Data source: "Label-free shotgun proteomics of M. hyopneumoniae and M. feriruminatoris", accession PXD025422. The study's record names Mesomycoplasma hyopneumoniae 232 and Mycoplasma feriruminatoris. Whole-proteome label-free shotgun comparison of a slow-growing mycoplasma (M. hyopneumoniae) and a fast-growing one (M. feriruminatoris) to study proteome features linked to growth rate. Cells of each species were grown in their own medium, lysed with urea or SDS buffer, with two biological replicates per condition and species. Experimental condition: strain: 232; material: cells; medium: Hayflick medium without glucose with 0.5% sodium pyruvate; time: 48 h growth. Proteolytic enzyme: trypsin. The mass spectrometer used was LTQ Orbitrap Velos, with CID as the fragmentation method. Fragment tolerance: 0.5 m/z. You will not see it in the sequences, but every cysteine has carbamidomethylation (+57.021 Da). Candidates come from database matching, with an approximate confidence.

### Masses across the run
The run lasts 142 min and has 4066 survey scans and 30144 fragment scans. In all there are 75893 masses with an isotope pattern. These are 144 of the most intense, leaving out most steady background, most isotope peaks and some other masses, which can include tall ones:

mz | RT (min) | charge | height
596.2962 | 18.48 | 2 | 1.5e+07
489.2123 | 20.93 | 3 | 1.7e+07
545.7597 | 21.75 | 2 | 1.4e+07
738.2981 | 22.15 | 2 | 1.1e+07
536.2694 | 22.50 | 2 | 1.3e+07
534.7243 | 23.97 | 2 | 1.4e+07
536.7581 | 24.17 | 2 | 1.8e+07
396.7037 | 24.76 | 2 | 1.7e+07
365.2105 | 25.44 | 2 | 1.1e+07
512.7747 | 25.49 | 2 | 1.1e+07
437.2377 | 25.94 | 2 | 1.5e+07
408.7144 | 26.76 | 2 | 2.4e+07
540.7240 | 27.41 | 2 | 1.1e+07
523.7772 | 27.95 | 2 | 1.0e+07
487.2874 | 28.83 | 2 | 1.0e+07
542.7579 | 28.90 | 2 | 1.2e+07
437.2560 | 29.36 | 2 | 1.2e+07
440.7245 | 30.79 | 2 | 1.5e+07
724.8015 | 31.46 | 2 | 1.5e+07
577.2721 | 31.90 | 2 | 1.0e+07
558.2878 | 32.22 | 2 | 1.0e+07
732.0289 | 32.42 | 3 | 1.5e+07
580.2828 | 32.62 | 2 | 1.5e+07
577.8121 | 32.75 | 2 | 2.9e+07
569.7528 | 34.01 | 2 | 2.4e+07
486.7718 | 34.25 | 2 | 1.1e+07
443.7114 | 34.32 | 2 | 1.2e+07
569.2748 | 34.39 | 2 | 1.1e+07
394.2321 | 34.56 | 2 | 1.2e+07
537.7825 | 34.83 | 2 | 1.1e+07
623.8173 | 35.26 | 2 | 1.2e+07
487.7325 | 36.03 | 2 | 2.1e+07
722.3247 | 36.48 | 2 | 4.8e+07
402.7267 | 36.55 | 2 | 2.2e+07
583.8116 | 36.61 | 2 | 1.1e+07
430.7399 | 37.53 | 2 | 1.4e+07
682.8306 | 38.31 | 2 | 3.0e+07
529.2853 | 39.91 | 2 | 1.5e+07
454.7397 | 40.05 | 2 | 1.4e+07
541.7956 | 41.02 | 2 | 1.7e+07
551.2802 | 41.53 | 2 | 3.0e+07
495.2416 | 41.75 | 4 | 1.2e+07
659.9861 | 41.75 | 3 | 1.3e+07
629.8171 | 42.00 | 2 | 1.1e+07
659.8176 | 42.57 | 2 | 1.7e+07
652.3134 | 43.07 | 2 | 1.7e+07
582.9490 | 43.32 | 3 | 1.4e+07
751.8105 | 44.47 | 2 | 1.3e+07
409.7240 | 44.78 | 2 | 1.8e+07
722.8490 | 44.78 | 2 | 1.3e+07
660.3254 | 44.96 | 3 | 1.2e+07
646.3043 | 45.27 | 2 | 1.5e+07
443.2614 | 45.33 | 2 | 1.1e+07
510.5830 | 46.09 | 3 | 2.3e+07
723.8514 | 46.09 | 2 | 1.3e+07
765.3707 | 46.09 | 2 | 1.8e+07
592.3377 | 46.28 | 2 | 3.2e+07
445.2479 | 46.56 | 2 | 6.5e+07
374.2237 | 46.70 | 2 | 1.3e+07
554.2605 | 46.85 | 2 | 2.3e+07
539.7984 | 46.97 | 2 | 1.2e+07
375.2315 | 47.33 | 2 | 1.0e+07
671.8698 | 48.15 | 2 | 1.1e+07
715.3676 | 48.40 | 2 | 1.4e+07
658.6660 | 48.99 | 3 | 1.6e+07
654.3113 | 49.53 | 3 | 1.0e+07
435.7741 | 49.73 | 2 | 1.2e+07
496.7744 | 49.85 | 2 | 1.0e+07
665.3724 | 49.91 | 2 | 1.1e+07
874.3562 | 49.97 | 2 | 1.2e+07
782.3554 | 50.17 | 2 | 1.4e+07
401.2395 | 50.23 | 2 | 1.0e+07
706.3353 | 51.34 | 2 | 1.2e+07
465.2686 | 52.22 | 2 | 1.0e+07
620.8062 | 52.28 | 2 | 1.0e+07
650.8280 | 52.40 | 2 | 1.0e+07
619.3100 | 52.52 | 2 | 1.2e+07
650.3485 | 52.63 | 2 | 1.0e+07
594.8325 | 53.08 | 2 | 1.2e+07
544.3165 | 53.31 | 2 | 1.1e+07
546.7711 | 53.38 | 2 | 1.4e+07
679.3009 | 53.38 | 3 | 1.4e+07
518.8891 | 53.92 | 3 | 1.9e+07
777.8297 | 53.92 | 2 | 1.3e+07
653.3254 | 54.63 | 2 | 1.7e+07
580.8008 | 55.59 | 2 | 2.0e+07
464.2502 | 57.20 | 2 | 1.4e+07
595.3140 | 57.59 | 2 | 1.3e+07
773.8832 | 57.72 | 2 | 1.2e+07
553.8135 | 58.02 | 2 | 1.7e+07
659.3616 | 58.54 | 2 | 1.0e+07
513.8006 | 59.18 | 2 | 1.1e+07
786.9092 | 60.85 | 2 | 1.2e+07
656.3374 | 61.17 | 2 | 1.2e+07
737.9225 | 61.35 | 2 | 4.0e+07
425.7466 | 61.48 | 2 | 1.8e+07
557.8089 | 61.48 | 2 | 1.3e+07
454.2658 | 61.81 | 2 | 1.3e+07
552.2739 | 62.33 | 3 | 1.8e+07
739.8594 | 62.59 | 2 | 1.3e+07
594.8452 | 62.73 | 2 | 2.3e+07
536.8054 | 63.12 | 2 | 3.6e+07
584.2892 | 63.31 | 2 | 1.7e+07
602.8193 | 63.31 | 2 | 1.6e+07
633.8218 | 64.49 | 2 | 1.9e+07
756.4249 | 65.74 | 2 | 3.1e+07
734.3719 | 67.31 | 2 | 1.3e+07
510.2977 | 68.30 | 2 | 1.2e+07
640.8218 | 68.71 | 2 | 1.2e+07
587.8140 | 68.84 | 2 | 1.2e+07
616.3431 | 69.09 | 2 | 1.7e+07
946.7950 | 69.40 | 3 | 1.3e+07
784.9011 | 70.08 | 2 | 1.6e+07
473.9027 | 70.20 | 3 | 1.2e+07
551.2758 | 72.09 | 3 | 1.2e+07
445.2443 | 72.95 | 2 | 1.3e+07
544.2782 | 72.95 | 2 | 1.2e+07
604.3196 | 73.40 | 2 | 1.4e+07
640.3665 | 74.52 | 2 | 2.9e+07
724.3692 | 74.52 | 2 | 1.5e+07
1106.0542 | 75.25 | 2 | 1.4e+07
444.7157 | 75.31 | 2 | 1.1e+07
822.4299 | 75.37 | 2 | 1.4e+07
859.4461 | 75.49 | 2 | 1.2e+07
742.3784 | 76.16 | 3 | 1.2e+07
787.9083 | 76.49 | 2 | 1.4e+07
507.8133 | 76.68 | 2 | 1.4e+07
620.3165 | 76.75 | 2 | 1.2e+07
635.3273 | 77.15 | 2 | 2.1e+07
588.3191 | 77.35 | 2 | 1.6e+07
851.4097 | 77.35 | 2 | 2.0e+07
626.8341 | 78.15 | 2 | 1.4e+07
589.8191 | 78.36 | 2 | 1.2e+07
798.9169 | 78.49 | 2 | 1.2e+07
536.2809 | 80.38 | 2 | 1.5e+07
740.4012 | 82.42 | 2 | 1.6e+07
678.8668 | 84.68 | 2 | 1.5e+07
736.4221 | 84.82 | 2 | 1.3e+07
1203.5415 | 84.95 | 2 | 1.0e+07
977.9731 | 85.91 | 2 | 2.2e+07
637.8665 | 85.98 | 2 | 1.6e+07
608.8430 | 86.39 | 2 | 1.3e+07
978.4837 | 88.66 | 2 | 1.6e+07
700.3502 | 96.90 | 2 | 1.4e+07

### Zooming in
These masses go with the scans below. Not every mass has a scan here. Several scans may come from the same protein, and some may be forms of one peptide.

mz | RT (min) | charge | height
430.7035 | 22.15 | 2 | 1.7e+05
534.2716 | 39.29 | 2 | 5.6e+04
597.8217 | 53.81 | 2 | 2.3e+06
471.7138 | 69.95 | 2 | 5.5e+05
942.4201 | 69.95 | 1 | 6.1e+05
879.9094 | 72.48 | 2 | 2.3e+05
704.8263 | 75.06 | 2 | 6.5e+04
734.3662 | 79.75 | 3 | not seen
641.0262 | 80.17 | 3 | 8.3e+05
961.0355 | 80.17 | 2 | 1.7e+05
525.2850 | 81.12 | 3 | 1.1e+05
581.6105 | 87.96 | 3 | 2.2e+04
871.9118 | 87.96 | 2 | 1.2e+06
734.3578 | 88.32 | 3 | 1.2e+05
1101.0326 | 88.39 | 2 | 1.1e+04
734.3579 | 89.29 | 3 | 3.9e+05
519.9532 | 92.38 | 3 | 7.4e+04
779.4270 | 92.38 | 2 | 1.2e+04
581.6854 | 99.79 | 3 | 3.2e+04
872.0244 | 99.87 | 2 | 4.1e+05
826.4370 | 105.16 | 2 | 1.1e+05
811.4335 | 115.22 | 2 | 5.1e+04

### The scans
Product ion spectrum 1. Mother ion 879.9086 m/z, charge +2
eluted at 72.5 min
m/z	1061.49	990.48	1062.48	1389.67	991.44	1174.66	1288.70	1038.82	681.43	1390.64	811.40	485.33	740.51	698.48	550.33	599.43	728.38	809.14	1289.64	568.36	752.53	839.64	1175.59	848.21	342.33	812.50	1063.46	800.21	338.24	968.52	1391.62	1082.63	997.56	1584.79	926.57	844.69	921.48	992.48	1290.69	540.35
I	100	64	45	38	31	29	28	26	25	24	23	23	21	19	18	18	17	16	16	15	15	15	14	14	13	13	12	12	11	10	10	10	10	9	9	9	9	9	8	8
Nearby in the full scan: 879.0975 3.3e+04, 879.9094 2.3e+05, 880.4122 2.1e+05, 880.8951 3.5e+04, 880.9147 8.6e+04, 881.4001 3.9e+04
Peptide: AAGGITNLADM[Oxidation]ENFYR [99%]
Marked peaks:
- 338.24: y2
- 342.33: a5
- 485.33: y3
- 568.36: b7-NH3
- 599.43: y4
- 681.43: b8-NH3
- 698.48: b8
- 728.38: y5
- 809.14: y14++
- 844.69: y15++
- 990.48: y7
- 991.44: y7 M+1
- 1061.49: y8
- 1062.48: y8 M+1
- 1174.66: y9
- 1175.59: y9 M+1
- 1288.70: y10
- 1289.64: y10 M+1
- 1389.67: y11
- 1390.64: y11 M+1
- 1584.79: b15

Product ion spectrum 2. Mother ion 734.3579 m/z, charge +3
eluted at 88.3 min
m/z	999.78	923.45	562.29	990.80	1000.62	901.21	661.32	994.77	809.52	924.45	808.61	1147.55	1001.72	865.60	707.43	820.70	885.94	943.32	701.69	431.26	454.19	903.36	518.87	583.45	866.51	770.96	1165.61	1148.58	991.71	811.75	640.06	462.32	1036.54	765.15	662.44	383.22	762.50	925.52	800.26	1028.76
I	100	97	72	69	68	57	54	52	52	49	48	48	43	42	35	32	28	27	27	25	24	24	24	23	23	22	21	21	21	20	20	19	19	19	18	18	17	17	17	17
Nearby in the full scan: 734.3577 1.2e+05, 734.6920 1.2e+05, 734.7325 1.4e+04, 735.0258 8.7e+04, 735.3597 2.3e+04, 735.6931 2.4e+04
Peptide: EASLAIAHGADEIDM[Oxidation]VMNIGK [99%]
Marked peaks:
- 383.22: b4-H2O
- 431.26: y4
- 454.19: b5-H2O
- 462.32: y8++
- 518.87: b11++ or y9++
- 562.29: y5
- 583.45: y10++ or b12++
- 640.06: b13++
- 661.32: y6
- 662.44: y6 M+1
- 770.96: b15++
- 820.70: b16++
- 865.60: y16++
- 885.94: b17++
- 901.21: y17++
- 923.45: y8
- 924.45: y8 M+1
- 943.32: b18++
- 999.78: b19++
- 1036.54: y9 or b11
- 1165.61: y10 or b12

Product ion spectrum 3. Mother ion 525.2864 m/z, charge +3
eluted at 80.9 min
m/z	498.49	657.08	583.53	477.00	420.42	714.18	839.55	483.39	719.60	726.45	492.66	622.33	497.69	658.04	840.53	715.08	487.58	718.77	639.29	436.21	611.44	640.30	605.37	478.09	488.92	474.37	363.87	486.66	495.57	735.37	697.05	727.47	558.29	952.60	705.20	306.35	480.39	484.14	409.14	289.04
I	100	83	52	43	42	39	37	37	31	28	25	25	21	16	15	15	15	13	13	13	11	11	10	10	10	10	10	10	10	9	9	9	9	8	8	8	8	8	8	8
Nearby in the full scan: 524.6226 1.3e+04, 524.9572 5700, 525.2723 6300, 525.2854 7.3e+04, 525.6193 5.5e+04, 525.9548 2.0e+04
Peptide: M[Oxidation]NFNVIIDHTLLK [99%]
Marked peaks:
- 306.35: y5++
- 363.87: y6++
- 409.14: b3
- 420.42: y7++
- 474.37: y4
- 477.00: y8++
- 583.53: y10++
- 605.37: b5-NH3
- 611.44: y5
- 622.33: b5
- 657.08: y11++
- 714.18: y12++
- 726.45: y6
- 727.47: y6 M+1
- 735.37: b6
- 839.55: y7
- 840.53: y7 M+1
- 952.60: y8

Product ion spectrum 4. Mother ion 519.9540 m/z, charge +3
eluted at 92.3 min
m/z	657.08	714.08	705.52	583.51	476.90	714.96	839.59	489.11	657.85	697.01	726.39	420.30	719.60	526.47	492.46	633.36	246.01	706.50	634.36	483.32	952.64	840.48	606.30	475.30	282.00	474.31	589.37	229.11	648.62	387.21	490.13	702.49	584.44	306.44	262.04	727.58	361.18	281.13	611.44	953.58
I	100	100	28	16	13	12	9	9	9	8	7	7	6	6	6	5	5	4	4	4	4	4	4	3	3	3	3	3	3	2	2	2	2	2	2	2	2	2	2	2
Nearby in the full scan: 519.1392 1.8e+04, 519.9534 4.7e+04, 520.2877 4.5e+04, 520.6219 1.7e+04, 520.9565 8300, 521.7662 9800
Compared with scan 3, the neutral mass is about 16.00 Da lighter. The peaks in common include scan 3's y6, y7, y7++, y8, y8++, y10++, y11++ and y12++. Moved by the same mass: scan 3's b5 to 606.30.
Peptide: MNFNVIIDHTLLK [99%]
Marked peaks:
- 229.11: b2-NH3
- 246.01: b2
- 420.30: y7++
- 476.90: y8++
- 489.11: b4-H2O
- 526.47: y9++
- 583.51: y10++
- 589.37: b5-NH3
- 606.30: b5
- 611.44: y5
- 657.08: y11++
- 714.08: y12++
- 726.39: y6
- 727.58: y6 M+1
- 839.59: y7
- 840.48: y7 M+1
- 952.64: y8
- 953.58: y8 M+1

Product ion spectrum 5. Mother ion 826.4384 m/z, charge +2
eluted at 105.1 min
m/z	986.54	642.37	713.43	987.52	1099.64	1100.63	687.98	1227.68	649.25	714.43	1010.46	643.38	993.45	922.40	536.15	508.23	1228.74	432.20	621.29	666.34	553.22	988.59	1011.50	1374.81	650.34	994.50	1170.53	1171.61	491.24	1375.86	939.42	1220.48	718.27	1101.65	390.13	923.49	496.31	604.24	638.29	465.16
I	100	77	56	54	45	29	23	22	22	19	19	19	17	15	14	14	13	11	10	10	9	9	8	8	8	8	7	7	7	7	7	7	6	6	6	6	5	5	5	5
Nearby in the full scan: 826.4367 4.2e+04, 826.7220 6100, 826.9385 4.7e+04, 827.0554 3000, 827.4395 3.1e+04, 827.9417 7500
Peptide: YNFGAICIAPIWVK [99%]
Marked peaks:
- 432.20: y3
- 465.16: b4-NH3
- 536.15: b5-NH3
- 553.22: b5
- 638.29: a6
- 642.37: y5
- 643.38: y5 M+1
- 649.25: b6-NH3
- 650.34: b6-NH3 M+1
- 666.34: b6
- 687.98: y12++
- 713.43: y6
- 714.43: y6 M+1
- 922.40: b8-NH3
- 923.49: b8-NH3 M+1
- 939.42: b8
- 986.54: y8
- 987.52: y8 M+1
- 993.45: b9-NH3
- 994.50: b9-NH3 M+1
- 1010.46: b9
- 1011.50: b9 M+1
- 1099.64: y9
- 1100.63: y9 M+1
- 1170.53: y10
- 1220.48: b11
- 1227.68: y11
- 1228.74: y11 M+1
- 1374.81: y12
- 1375.86: y12 M+1

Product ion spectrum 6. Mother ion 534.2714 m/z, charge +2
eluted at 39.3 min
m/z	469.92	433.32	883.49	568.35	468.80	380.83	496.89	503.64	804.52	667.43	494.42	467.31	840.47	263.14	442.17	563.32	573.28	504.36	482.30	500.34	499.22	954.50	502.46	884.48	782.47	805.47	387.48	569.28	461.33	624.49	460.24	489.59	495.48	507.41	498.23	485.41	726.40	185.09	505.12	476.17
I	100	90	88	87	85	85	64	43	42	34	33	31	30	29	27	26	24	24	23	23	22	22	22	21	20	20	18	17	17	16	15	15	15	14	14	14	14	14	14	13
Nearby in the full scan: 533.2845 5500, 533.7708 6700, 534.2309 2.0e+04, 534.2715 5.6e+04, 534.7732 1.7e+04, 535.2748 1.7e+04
Peptide: IATDVTYER [99%]
Marked peaks:
- 185.09: b2
- 467.31: y3
- 482.30: b5-H2O
- 500.34: b5
- 568.35: y4
- 569.28: y4 M+1
- 667.43: y5
- 782.47: y6
- 883.49: y7
- 884.48: y7 M+1
- 954.50: y8

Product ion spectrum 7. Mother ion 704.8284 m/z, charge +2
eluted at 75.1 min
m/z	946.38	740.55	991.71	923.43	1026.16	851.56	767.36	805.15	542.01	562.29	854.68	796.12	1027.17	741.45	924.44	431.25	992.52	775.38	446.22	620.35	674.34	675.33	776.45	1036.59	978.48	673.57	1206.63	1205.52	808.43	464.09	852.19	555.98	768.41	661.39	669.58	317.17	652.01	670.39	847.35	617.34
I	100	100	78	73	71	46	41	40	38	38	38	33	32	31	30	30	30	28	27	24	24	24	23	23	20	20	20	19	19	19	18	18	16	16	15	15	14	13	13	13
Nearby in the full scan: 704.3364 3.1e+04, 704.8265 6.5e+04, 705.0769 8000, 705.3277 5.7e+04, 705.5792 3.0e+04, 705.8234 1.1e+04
Compared with scan 2, the neutral mass is about 792.41 Da lighter. Recurring here: that scan's y4, y5, y6 and y8.
Peptide: GADEIDM[Oxidation]VMNIGK [99%]
Marked peaks:
- 317.17: y3
- 431.25: y4
- 562.29: y5
- 661.39: y6
- 808.43: y7
- 847.35: b8
- 923.43: y8
- 924.44: y8 M+1
- 978.48: b9
- 1036.59: y9
- 1205.52: b11

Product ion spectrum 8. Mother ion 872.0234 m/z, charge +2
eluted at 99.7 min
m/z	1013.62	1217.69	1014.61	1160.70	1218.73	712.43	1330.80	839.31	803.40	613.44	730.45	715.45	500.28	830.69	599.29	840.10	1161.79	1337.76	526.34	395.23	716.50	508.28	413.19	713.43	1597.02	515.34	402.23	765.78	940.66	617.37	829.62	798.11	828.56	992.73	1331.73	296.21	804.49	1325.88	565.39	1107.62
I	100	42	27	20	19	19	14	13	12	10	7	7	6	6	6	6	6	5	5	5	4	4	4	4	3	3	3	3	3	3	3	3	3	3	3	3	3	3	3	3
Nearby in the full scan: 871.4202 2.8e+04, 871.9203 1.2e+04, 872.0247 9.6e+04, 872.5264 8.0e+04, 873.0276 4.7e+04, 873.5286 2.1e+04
Peptide: IVTVIGFPLGSQISAIK [99%]
Marked peaks:
- 296.21: b3-H2O
- 395.23: b4-H2O
- 402.23: y8++
- 413.19: b4
- 508.28: b5-H2O
- 526.34: b5
- 565.39: b6-H2O
- 712.43: b7-H2O
- 715.45: y14++
- 730.45: b7
- 803.40: y8
- 804.49: y8 M+1
- 940.66: b9
- 1013.62: y10
- 1014.61: y10 M+1
- 1160.70: y11
- 1161.79: y11 M+1
- 1217.69: y12
- 1218.73: y12 M+1
- 1325.88: b13
- 1330.80: y13
- 1331.73: y13 M+1
- 1597.02: b16

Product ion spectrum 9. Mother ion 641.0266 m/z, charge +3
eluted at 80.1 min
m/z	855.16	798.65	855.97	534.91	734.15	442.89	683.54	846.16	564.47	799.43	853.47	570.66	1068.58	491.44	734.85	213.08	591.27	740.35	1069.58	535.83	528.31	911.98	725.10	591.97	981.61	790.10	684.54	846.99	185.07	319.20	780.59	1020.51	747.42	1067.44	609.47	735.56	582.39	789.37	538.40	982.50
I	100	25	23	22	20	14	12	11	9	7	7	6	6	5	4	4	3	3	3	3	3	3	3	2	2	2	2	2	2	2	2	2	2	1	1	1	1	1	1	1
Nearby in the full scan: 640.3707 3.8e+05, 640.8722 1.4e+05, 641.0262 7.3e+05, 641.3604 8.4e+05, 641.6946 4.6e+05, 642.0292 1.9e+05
Peptide: VIIETALLSPHEIADATK [99%]
Marked peaks:
- 213.08: b2
- 442.89: y8++
- 491.44: y9++
- 528.31: a5
- 534.91: y10++
- 564.47: y16-H2O+++
- 591.27: y11++
- 683.54: y13++
- 734.15: y14++
- 740.35: b7
- 798.65: y15++
- 846.16: y16-H2O++
- 853.47: b8
- 855.16: y16++
- 911.98: y17++
- 981.61: y9
- 982.50: y9 M+1
- 1068.58: y10
- 1069.58: y10 M+1

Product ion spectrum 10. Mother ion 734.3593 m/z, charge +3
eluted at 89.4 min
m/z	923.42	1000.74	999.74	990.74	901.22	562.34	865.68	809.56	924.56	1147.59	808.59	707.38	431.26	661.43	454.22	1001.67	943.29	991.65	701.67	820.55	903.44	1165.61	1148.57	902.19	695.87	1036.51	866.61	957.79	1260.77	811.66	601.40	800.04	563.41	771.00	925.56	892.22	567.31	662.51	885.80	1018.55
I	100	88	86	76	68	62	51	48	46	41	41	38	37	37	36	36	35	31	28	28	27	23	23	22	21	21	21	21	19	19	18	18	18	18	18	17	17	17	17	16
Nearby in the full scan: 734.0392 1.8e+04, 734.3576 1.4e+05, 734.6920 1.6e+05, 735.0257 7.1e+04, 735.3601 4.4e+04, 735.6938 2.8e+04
The same precursor as scan 2. Recurring here: that scan's b18++, b19++, y4, y5, y6, y8, y16++ and y17++.
Peptide: EASLAIAHGADEIDM[Oxidation]VMNIGK [99%]
Marked peaks:
- 431.26: y4
- 562.34: y5
- 563.41: y5 M+1
- 567.31: b6-H2O
- 601.40: y17+++
- 661.43: y6
- 662.51: y6 M+1
- 695.87: y13-H2O++
- 771.00: b15++
- 800.04: y15-H2O++
- 808.59: y7
- 811.66: b16-H2O++
- 820.55: b16++
- 865.68: y16++
- 885.80: b17++
- 892.22: y17-H2O++
- 901.22: y17++
- 923.42: y8
- 924.56: y8 M+1
- 943.29: b18++
- 957.79: y18++
- 990.74: b19-H2O++
- 999.74: b19++
- 1018.55: y9-H2O or b11-H2O
- 1165.61: y10 or b12
- 1260.77: b13-H2O

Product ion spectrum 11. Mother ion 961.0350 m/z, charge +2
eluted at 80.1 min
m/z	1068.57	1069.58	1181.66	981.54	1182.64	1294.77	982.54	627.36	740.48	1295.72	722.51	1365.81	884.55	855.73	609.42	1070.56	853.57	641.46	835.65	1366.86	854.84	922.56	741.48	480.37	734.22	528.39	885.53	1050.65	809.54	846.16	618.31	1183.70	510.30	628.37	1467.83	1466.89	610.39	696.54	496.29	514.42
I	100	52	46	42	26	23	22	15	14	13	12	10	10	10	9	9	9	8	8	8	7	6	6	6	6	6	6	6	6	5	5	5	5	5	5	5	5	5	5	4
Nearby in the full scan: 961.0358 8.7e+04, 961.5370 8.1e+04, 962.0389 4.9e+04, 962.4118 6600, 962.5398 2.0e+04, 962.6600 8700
Same neutral mass as scan 9, at another charge and at about the same time. Recurring here: scan 9's b7, b8, y9, y10 and y14++.
Peptide: VIIETALLSPHEIADATK [99%]
Marked peaks:
- 528.39: a5
- 609.42: b6-H2O
- 618.31: y6
- 627.36: b6
- 628.37: b6 M+1
- 722.51: b7-H2O
- 734.22: y14++
- 740.48: b7
- 741.48: b7 M+1
- 835.65: b8-H2O
- 846.16: y16-H2O++
- 853.57: b8
- 884.55: y8
- 885.53: y8 M+1
- 922.56: b9-H2O
- 981.54: y9
- 982.54: y9 M+1
- 1050.65: y10-H2O
- 1068.57: y10
- 1069.58: y10 M+1
- 1181.66: y11
- 1182.64: y11 M+1
- 1294.77: y12
- 1295.72: y12 M+1
- 1365.81: y13
- 1366.86: y13 M+1
- 1466.89: y14
- 1467.83: y14 M+1

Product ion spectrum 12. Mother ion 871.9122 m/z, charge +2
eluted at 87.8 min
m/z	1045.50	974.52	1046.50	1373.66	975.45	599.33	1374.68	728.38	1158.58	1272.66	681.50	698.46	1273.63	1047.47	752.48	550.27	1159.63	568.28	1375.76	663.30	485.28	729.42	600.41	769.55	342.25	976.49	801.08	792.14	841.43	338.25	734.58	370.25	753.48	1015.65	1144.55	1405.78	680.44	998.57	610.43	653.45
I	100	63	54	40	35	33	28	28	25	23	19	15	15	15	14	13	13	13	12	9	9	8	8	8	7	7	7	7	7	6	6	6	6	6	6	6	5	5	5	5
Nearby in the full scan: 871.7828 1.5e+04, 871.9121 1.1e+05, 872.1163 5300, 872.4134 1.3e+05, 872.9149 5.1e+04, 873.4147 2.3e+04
Against scan 1, this peptide measures about 15.99 Da lighter. The peaks in common include that scan's b8, y2, y3, y4 and y5. Shifted by that mass: that scan's y7 to 974.52, y8 to 1045.50, y9 to 1158.58, y10 to 1272.66, y11 to 1373.66.
Peptide: AAGGITNLADMENFYR [99%]
Marked peaks:
- 338.25: y2
- 342.25: a5
- 370.25: b5
- 485.28: y3
- 568.28: b7-NH3
- 599.33: y4
- 600.41: y4 M+1
- 680.44: b8-H2O
- 681.50: b8-NH3
- 698.46: b8
- 728.38: y5
- 729.42: y5 M+1
- 752.48: b9-NH3
- 753.48: b9-NH3 M+1
- 769.55: b9
- 792.14: y14-H2O++
- 801.08: y14++
- 841.43: y6-H2O
- 974.52: y7
- 975.45: y7 M+1
- 998.57: b11-NH3
- 1015.65: b11
- 1045.50: y8
- 1046.50: y8 M+1
- 1144.55: b12
- 1158.58: y9
- 1159.63: y9 M+1
- 1272.66: y10
- 1273.63: y10 M+1
- 1373.66: y11
- 1374.68: y11 M+1
- 1405.78: b14

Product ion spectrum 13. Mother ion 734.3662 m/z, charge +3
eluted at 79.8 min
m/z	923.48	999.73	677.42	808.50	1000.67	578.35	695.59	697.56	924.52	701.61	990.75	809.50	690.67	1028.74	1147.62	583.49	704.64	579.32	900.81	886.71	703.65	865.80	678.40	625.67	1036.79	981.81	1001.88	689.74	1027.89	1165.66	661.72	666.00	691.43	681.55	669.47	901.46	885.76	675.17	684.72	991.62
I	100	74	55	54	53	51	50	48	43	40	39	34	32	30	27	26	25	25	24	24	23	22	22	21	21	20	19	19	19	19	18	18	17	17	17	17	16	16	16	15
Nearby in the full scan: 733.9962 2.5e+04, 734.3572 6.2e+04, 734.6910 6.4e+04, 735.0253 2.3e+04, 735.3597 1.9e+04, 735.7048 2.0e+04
The same precursor as scan 10, but 10 min earlier. A modification may sit on another residue here, which would move the fragments between the two sites. The peaks in common include scan 10's b19++, y7, y8 and y16++.
Peptide: EASLAIAHGADEIDMVM[Oxidation]NIGK [90%]
Marked peaks:
- 578.35: y5
- 579.32: y5 M+1
- 583.49: y10++ or b12++
- 677.42: y6
- 678.40: y6 M+1
- 697.56: b14++
- 808.50: y7
- 809.50: y7 M+1
- 865.80: y16++
- 923.48: y8
- 924.52: y8 M+1
- 999.73: b19++
- 1036.79: y20++
- 1147.62: b12-H2O or y10-H2O
- 1165.66: y10 or b12

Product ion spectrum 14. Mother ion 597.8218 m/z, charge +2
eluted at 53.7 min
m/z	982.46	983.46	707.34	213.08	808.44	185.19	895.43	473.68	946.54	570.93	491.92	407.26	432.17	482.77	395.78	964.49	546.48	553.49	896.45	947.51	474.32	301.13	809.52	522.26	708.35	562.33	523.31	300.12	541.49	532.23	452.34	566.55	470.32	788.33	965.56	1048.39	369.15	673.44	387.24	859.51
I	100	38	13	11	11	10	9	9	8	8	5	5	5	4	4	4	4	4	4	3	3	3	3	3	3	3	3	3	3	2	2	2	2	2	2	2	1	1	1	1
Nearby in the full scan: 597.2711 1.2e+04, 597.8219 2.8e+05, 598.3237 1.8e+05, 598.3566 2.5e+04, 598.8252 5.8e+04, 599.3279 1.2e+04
Peptide: LVSSTNADFIK [99%]
Marked peaks:
- 185.19: a2
- 213.08: b2
- 300.12: b3
- 369.15: b4-H2O
- 387.24: b4
- 395.78: y7-H2O++
- 407.26: y3
- 470.32: b5-H2O
- 482.77: y9-H2O++
- 491.92: y9++
- 522.26: y4
- 532.23: y10-H2O++
- 541.49: y10++
- 707.34: y6
- 708.35: y6 M+1
- 788.33: b8
- 808.44: y7
- 809.52: y7 M+1
- 895.43: y8
- 896.45: y8 M+1
- 964.49: y9-H2O
- 965.56: y9-H2O M+1
- 982.46: y9
- 983.46: y9 M+1

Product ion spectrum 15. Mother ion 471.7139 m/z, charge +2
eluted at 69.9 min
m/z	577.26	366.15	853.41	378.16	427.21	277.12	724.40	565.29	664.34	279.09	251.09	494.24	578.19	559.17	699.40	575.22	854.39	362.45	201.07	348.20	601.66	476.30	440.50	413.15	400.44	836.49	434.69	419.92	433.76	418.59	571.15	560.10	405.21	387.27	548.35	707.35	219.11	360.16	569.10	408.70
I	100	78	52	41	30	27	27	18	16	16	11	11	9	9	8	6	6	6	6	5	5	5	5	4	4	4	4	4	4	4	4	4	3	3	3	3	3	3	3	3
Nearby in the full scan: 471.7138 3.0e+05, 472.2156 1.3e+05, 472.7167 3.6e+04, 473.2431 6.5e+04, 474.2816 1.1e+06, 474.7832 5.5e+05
Peptide: DYVAQFEA [99%]
Marked peaks:
- 201.07: y2-H2O
- 219.11: y2
- 251.09: a2
- 279.09: b2
- 348.20: y3-H2O
- 360.16: b3-H2O
- 366.15: y3
- 378.16: b3
- 476.30: y4-H2O
- 494.24: y4
- 559.17: b5-H2O
- 560.10: b5-H2O M+1
- 565.29: y5
- 577.26: b5
- 578.19: b5 M+1
- 664.34: y6
- 707.35: b6-NH3
- 724.40: b6
- 836.49: b7-NH3
- 853.41: b7
- 854.39: b7 M+1

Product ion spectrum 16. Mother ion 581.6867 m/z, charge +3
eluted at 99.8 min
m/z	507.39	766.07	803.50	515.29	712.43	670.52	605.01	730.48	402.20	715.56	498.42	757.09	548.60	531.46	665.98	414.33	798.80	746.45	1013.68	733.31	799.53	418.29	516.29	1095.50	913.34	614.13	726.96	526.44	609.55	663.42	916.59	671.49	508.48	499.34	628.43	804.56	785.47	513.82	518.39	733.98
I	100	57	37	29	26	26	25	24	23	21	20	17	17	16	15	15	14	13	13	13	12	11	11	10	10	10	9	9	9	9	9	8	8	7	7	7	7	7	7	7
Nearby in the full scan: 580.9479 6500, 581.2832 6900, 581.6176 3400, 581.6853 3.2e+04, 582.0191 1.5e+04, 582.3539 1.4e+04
Same neutral mass as scan 8, at another charge and at about the same time. Shared peaks include scan 8's b5, b7, y8, y8++, y10 and y14++.
Peptide: IVTVIGFPLGSQISAIK [99%]
Marked peaks:
- 402.20: y8++
- 414.33: b8++
- 418.29: y4
- 498.42: a5 or y10-H2O++
- 507.39: y10++
- 526.44: b5
- 531.46: y5
- 609.55: y12++
- 663.42: b13++
- 665.98: y13++
- 712.43: b7-H2O
- 715.56: y14++
- 730.48: b7
- 746.45: y7
- 757.09: y15-H2O++
- 766.07: y15++
- 785.47: y8-H2O
- 803.50: y8
- 804.56: y8 M+1
- 916.59: y9
- 1013.68: y10

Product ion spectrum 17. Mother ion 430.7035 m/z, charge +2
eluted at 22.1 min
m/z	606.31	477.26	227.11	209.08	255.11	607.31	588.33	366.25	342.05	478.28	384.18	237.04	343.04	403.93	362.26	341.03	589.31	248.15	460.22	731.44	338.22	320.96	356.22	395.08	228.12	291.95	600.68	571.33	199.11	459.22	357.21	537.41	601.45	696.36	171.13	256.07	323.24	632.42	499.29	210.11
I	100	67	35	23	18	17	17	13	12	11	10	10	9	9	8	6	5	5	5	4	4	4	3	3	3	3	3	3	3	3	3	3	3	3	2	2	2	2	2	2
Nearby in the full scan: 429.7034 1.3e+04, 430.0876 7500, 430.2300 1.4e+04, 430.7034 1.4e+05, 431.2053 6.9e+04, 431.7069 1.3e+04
Peptide: no confident match

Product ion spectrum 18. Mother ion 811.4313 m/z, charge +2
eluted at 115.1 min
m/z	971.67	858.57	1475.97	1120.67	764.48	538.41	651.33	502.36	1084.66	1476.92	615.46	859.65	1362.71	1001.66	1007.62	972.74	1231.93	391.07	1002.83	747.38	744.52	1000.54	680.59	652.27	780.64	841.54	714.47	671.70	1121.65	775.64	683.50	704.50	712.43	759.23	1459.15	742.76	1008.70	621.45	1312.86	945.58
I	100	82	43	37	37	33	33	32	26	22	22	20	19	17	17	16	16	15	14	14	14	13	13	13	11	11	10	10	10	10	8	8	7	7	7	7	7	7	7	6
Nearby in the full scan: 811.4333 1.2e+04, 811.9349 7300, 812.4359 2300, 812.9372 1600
Peptide: DFQFIINEINQIK [99%]
Marked peaks:
- 391.07: b3
- 502.36: y4
- 538.41: b4
- 615.46: y5
- 651.33: b5
- 652.27: b5 M+1
- 671.70: y11-H2O++
- 680.59: y11++
- 744.52: y6
- 747.38: b6-NH3
- 764.48: b6
- 841.54: y7-NH3
- 858.57: y7
- 859.65: y7 M+1
- 971.67: y8
- 972.74: y8 M+1
- 1007.62: b8
- 1008.70: b8 M+1
- 1084.66: y9
- 1120.67: b9
- 1121.65: b9 M+1
- 1231.93: y10
- 1362.71: b11
- 1475.97: b12
- 1476.92: b12 M+1

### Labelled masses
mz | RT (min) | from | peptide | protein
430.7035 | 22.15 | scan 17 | unlabelled | -
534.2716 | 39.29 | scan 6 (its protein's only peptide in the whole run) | IATDVTYER | mod (rests on one peptide)
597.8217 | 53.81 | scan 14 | LVSSTNADFIK | deoC
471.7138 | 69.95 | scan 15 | DYVAQFEA | -
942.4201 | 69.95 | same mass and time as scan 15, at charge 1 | DYVAQFEA | -
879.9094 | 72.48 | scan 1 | AAGGITNLADM[Oxidation]ENFYR | deoC
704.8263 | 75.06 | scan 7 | GADEIDM[Oxidation]VMNIGK | deoC
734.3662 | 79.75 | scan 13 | EASLAIAHGADEIDMVM[Oxidation]NIGK | deoC
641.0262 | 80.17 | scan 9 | VIIETALLSPHEIADATK | deoC
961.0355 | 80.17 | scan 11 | VIIETALLSPHEIADATK | deoC
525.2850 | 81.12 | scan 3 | M[Oxidation]NFNVIIDHTLLK | deoC
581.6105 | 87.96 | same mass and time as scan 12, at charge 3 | AAGGITNLADMENFYR | deoC
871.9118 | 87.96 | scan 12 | AAGGITNLADMENFYR | deoC
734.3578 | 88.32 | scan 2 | EASLAIAHGADEIDM[Oxidation]VMNIGK | deoC
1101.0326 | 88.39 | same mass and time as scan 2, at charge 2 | EASLAIAHGADEIDM[Oxidation]VMNIGK | deoC
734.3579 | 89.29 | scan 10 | EASLAIAHGADEIDM[Oxidation]VMNIGK | deoC
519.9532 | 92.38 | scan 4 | MNFNVIIDHTLLK | deoC
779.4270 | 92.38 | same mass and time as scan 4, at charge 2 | MNFNVIIDHTLLK | deoC
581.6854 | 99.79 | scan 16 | IVTVIGFPLGSQISAIK | deoC
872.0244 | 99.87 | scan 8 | IVTVIGFPLGSQISAIK | deoC
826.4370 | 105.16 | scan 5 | YNFGAICIAPIWVK | deoC
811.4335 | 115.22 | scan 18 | DFQFIINEINQIK | deoC

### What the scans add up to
- Scans 1, 2, 3, 4, 5, 7, 8, 9, 10, 11, 12, 13, 14, 16 and 18: 9 peptides of Deoxyribose-phosphate aldolase (deoC, Q600B2, Mesomycoplasma hyopneumoniae). These scans cover residues 1-13, 31-44, 57-73, 76-96, 101-113, 123-151 and 181-196 of its 221 residues.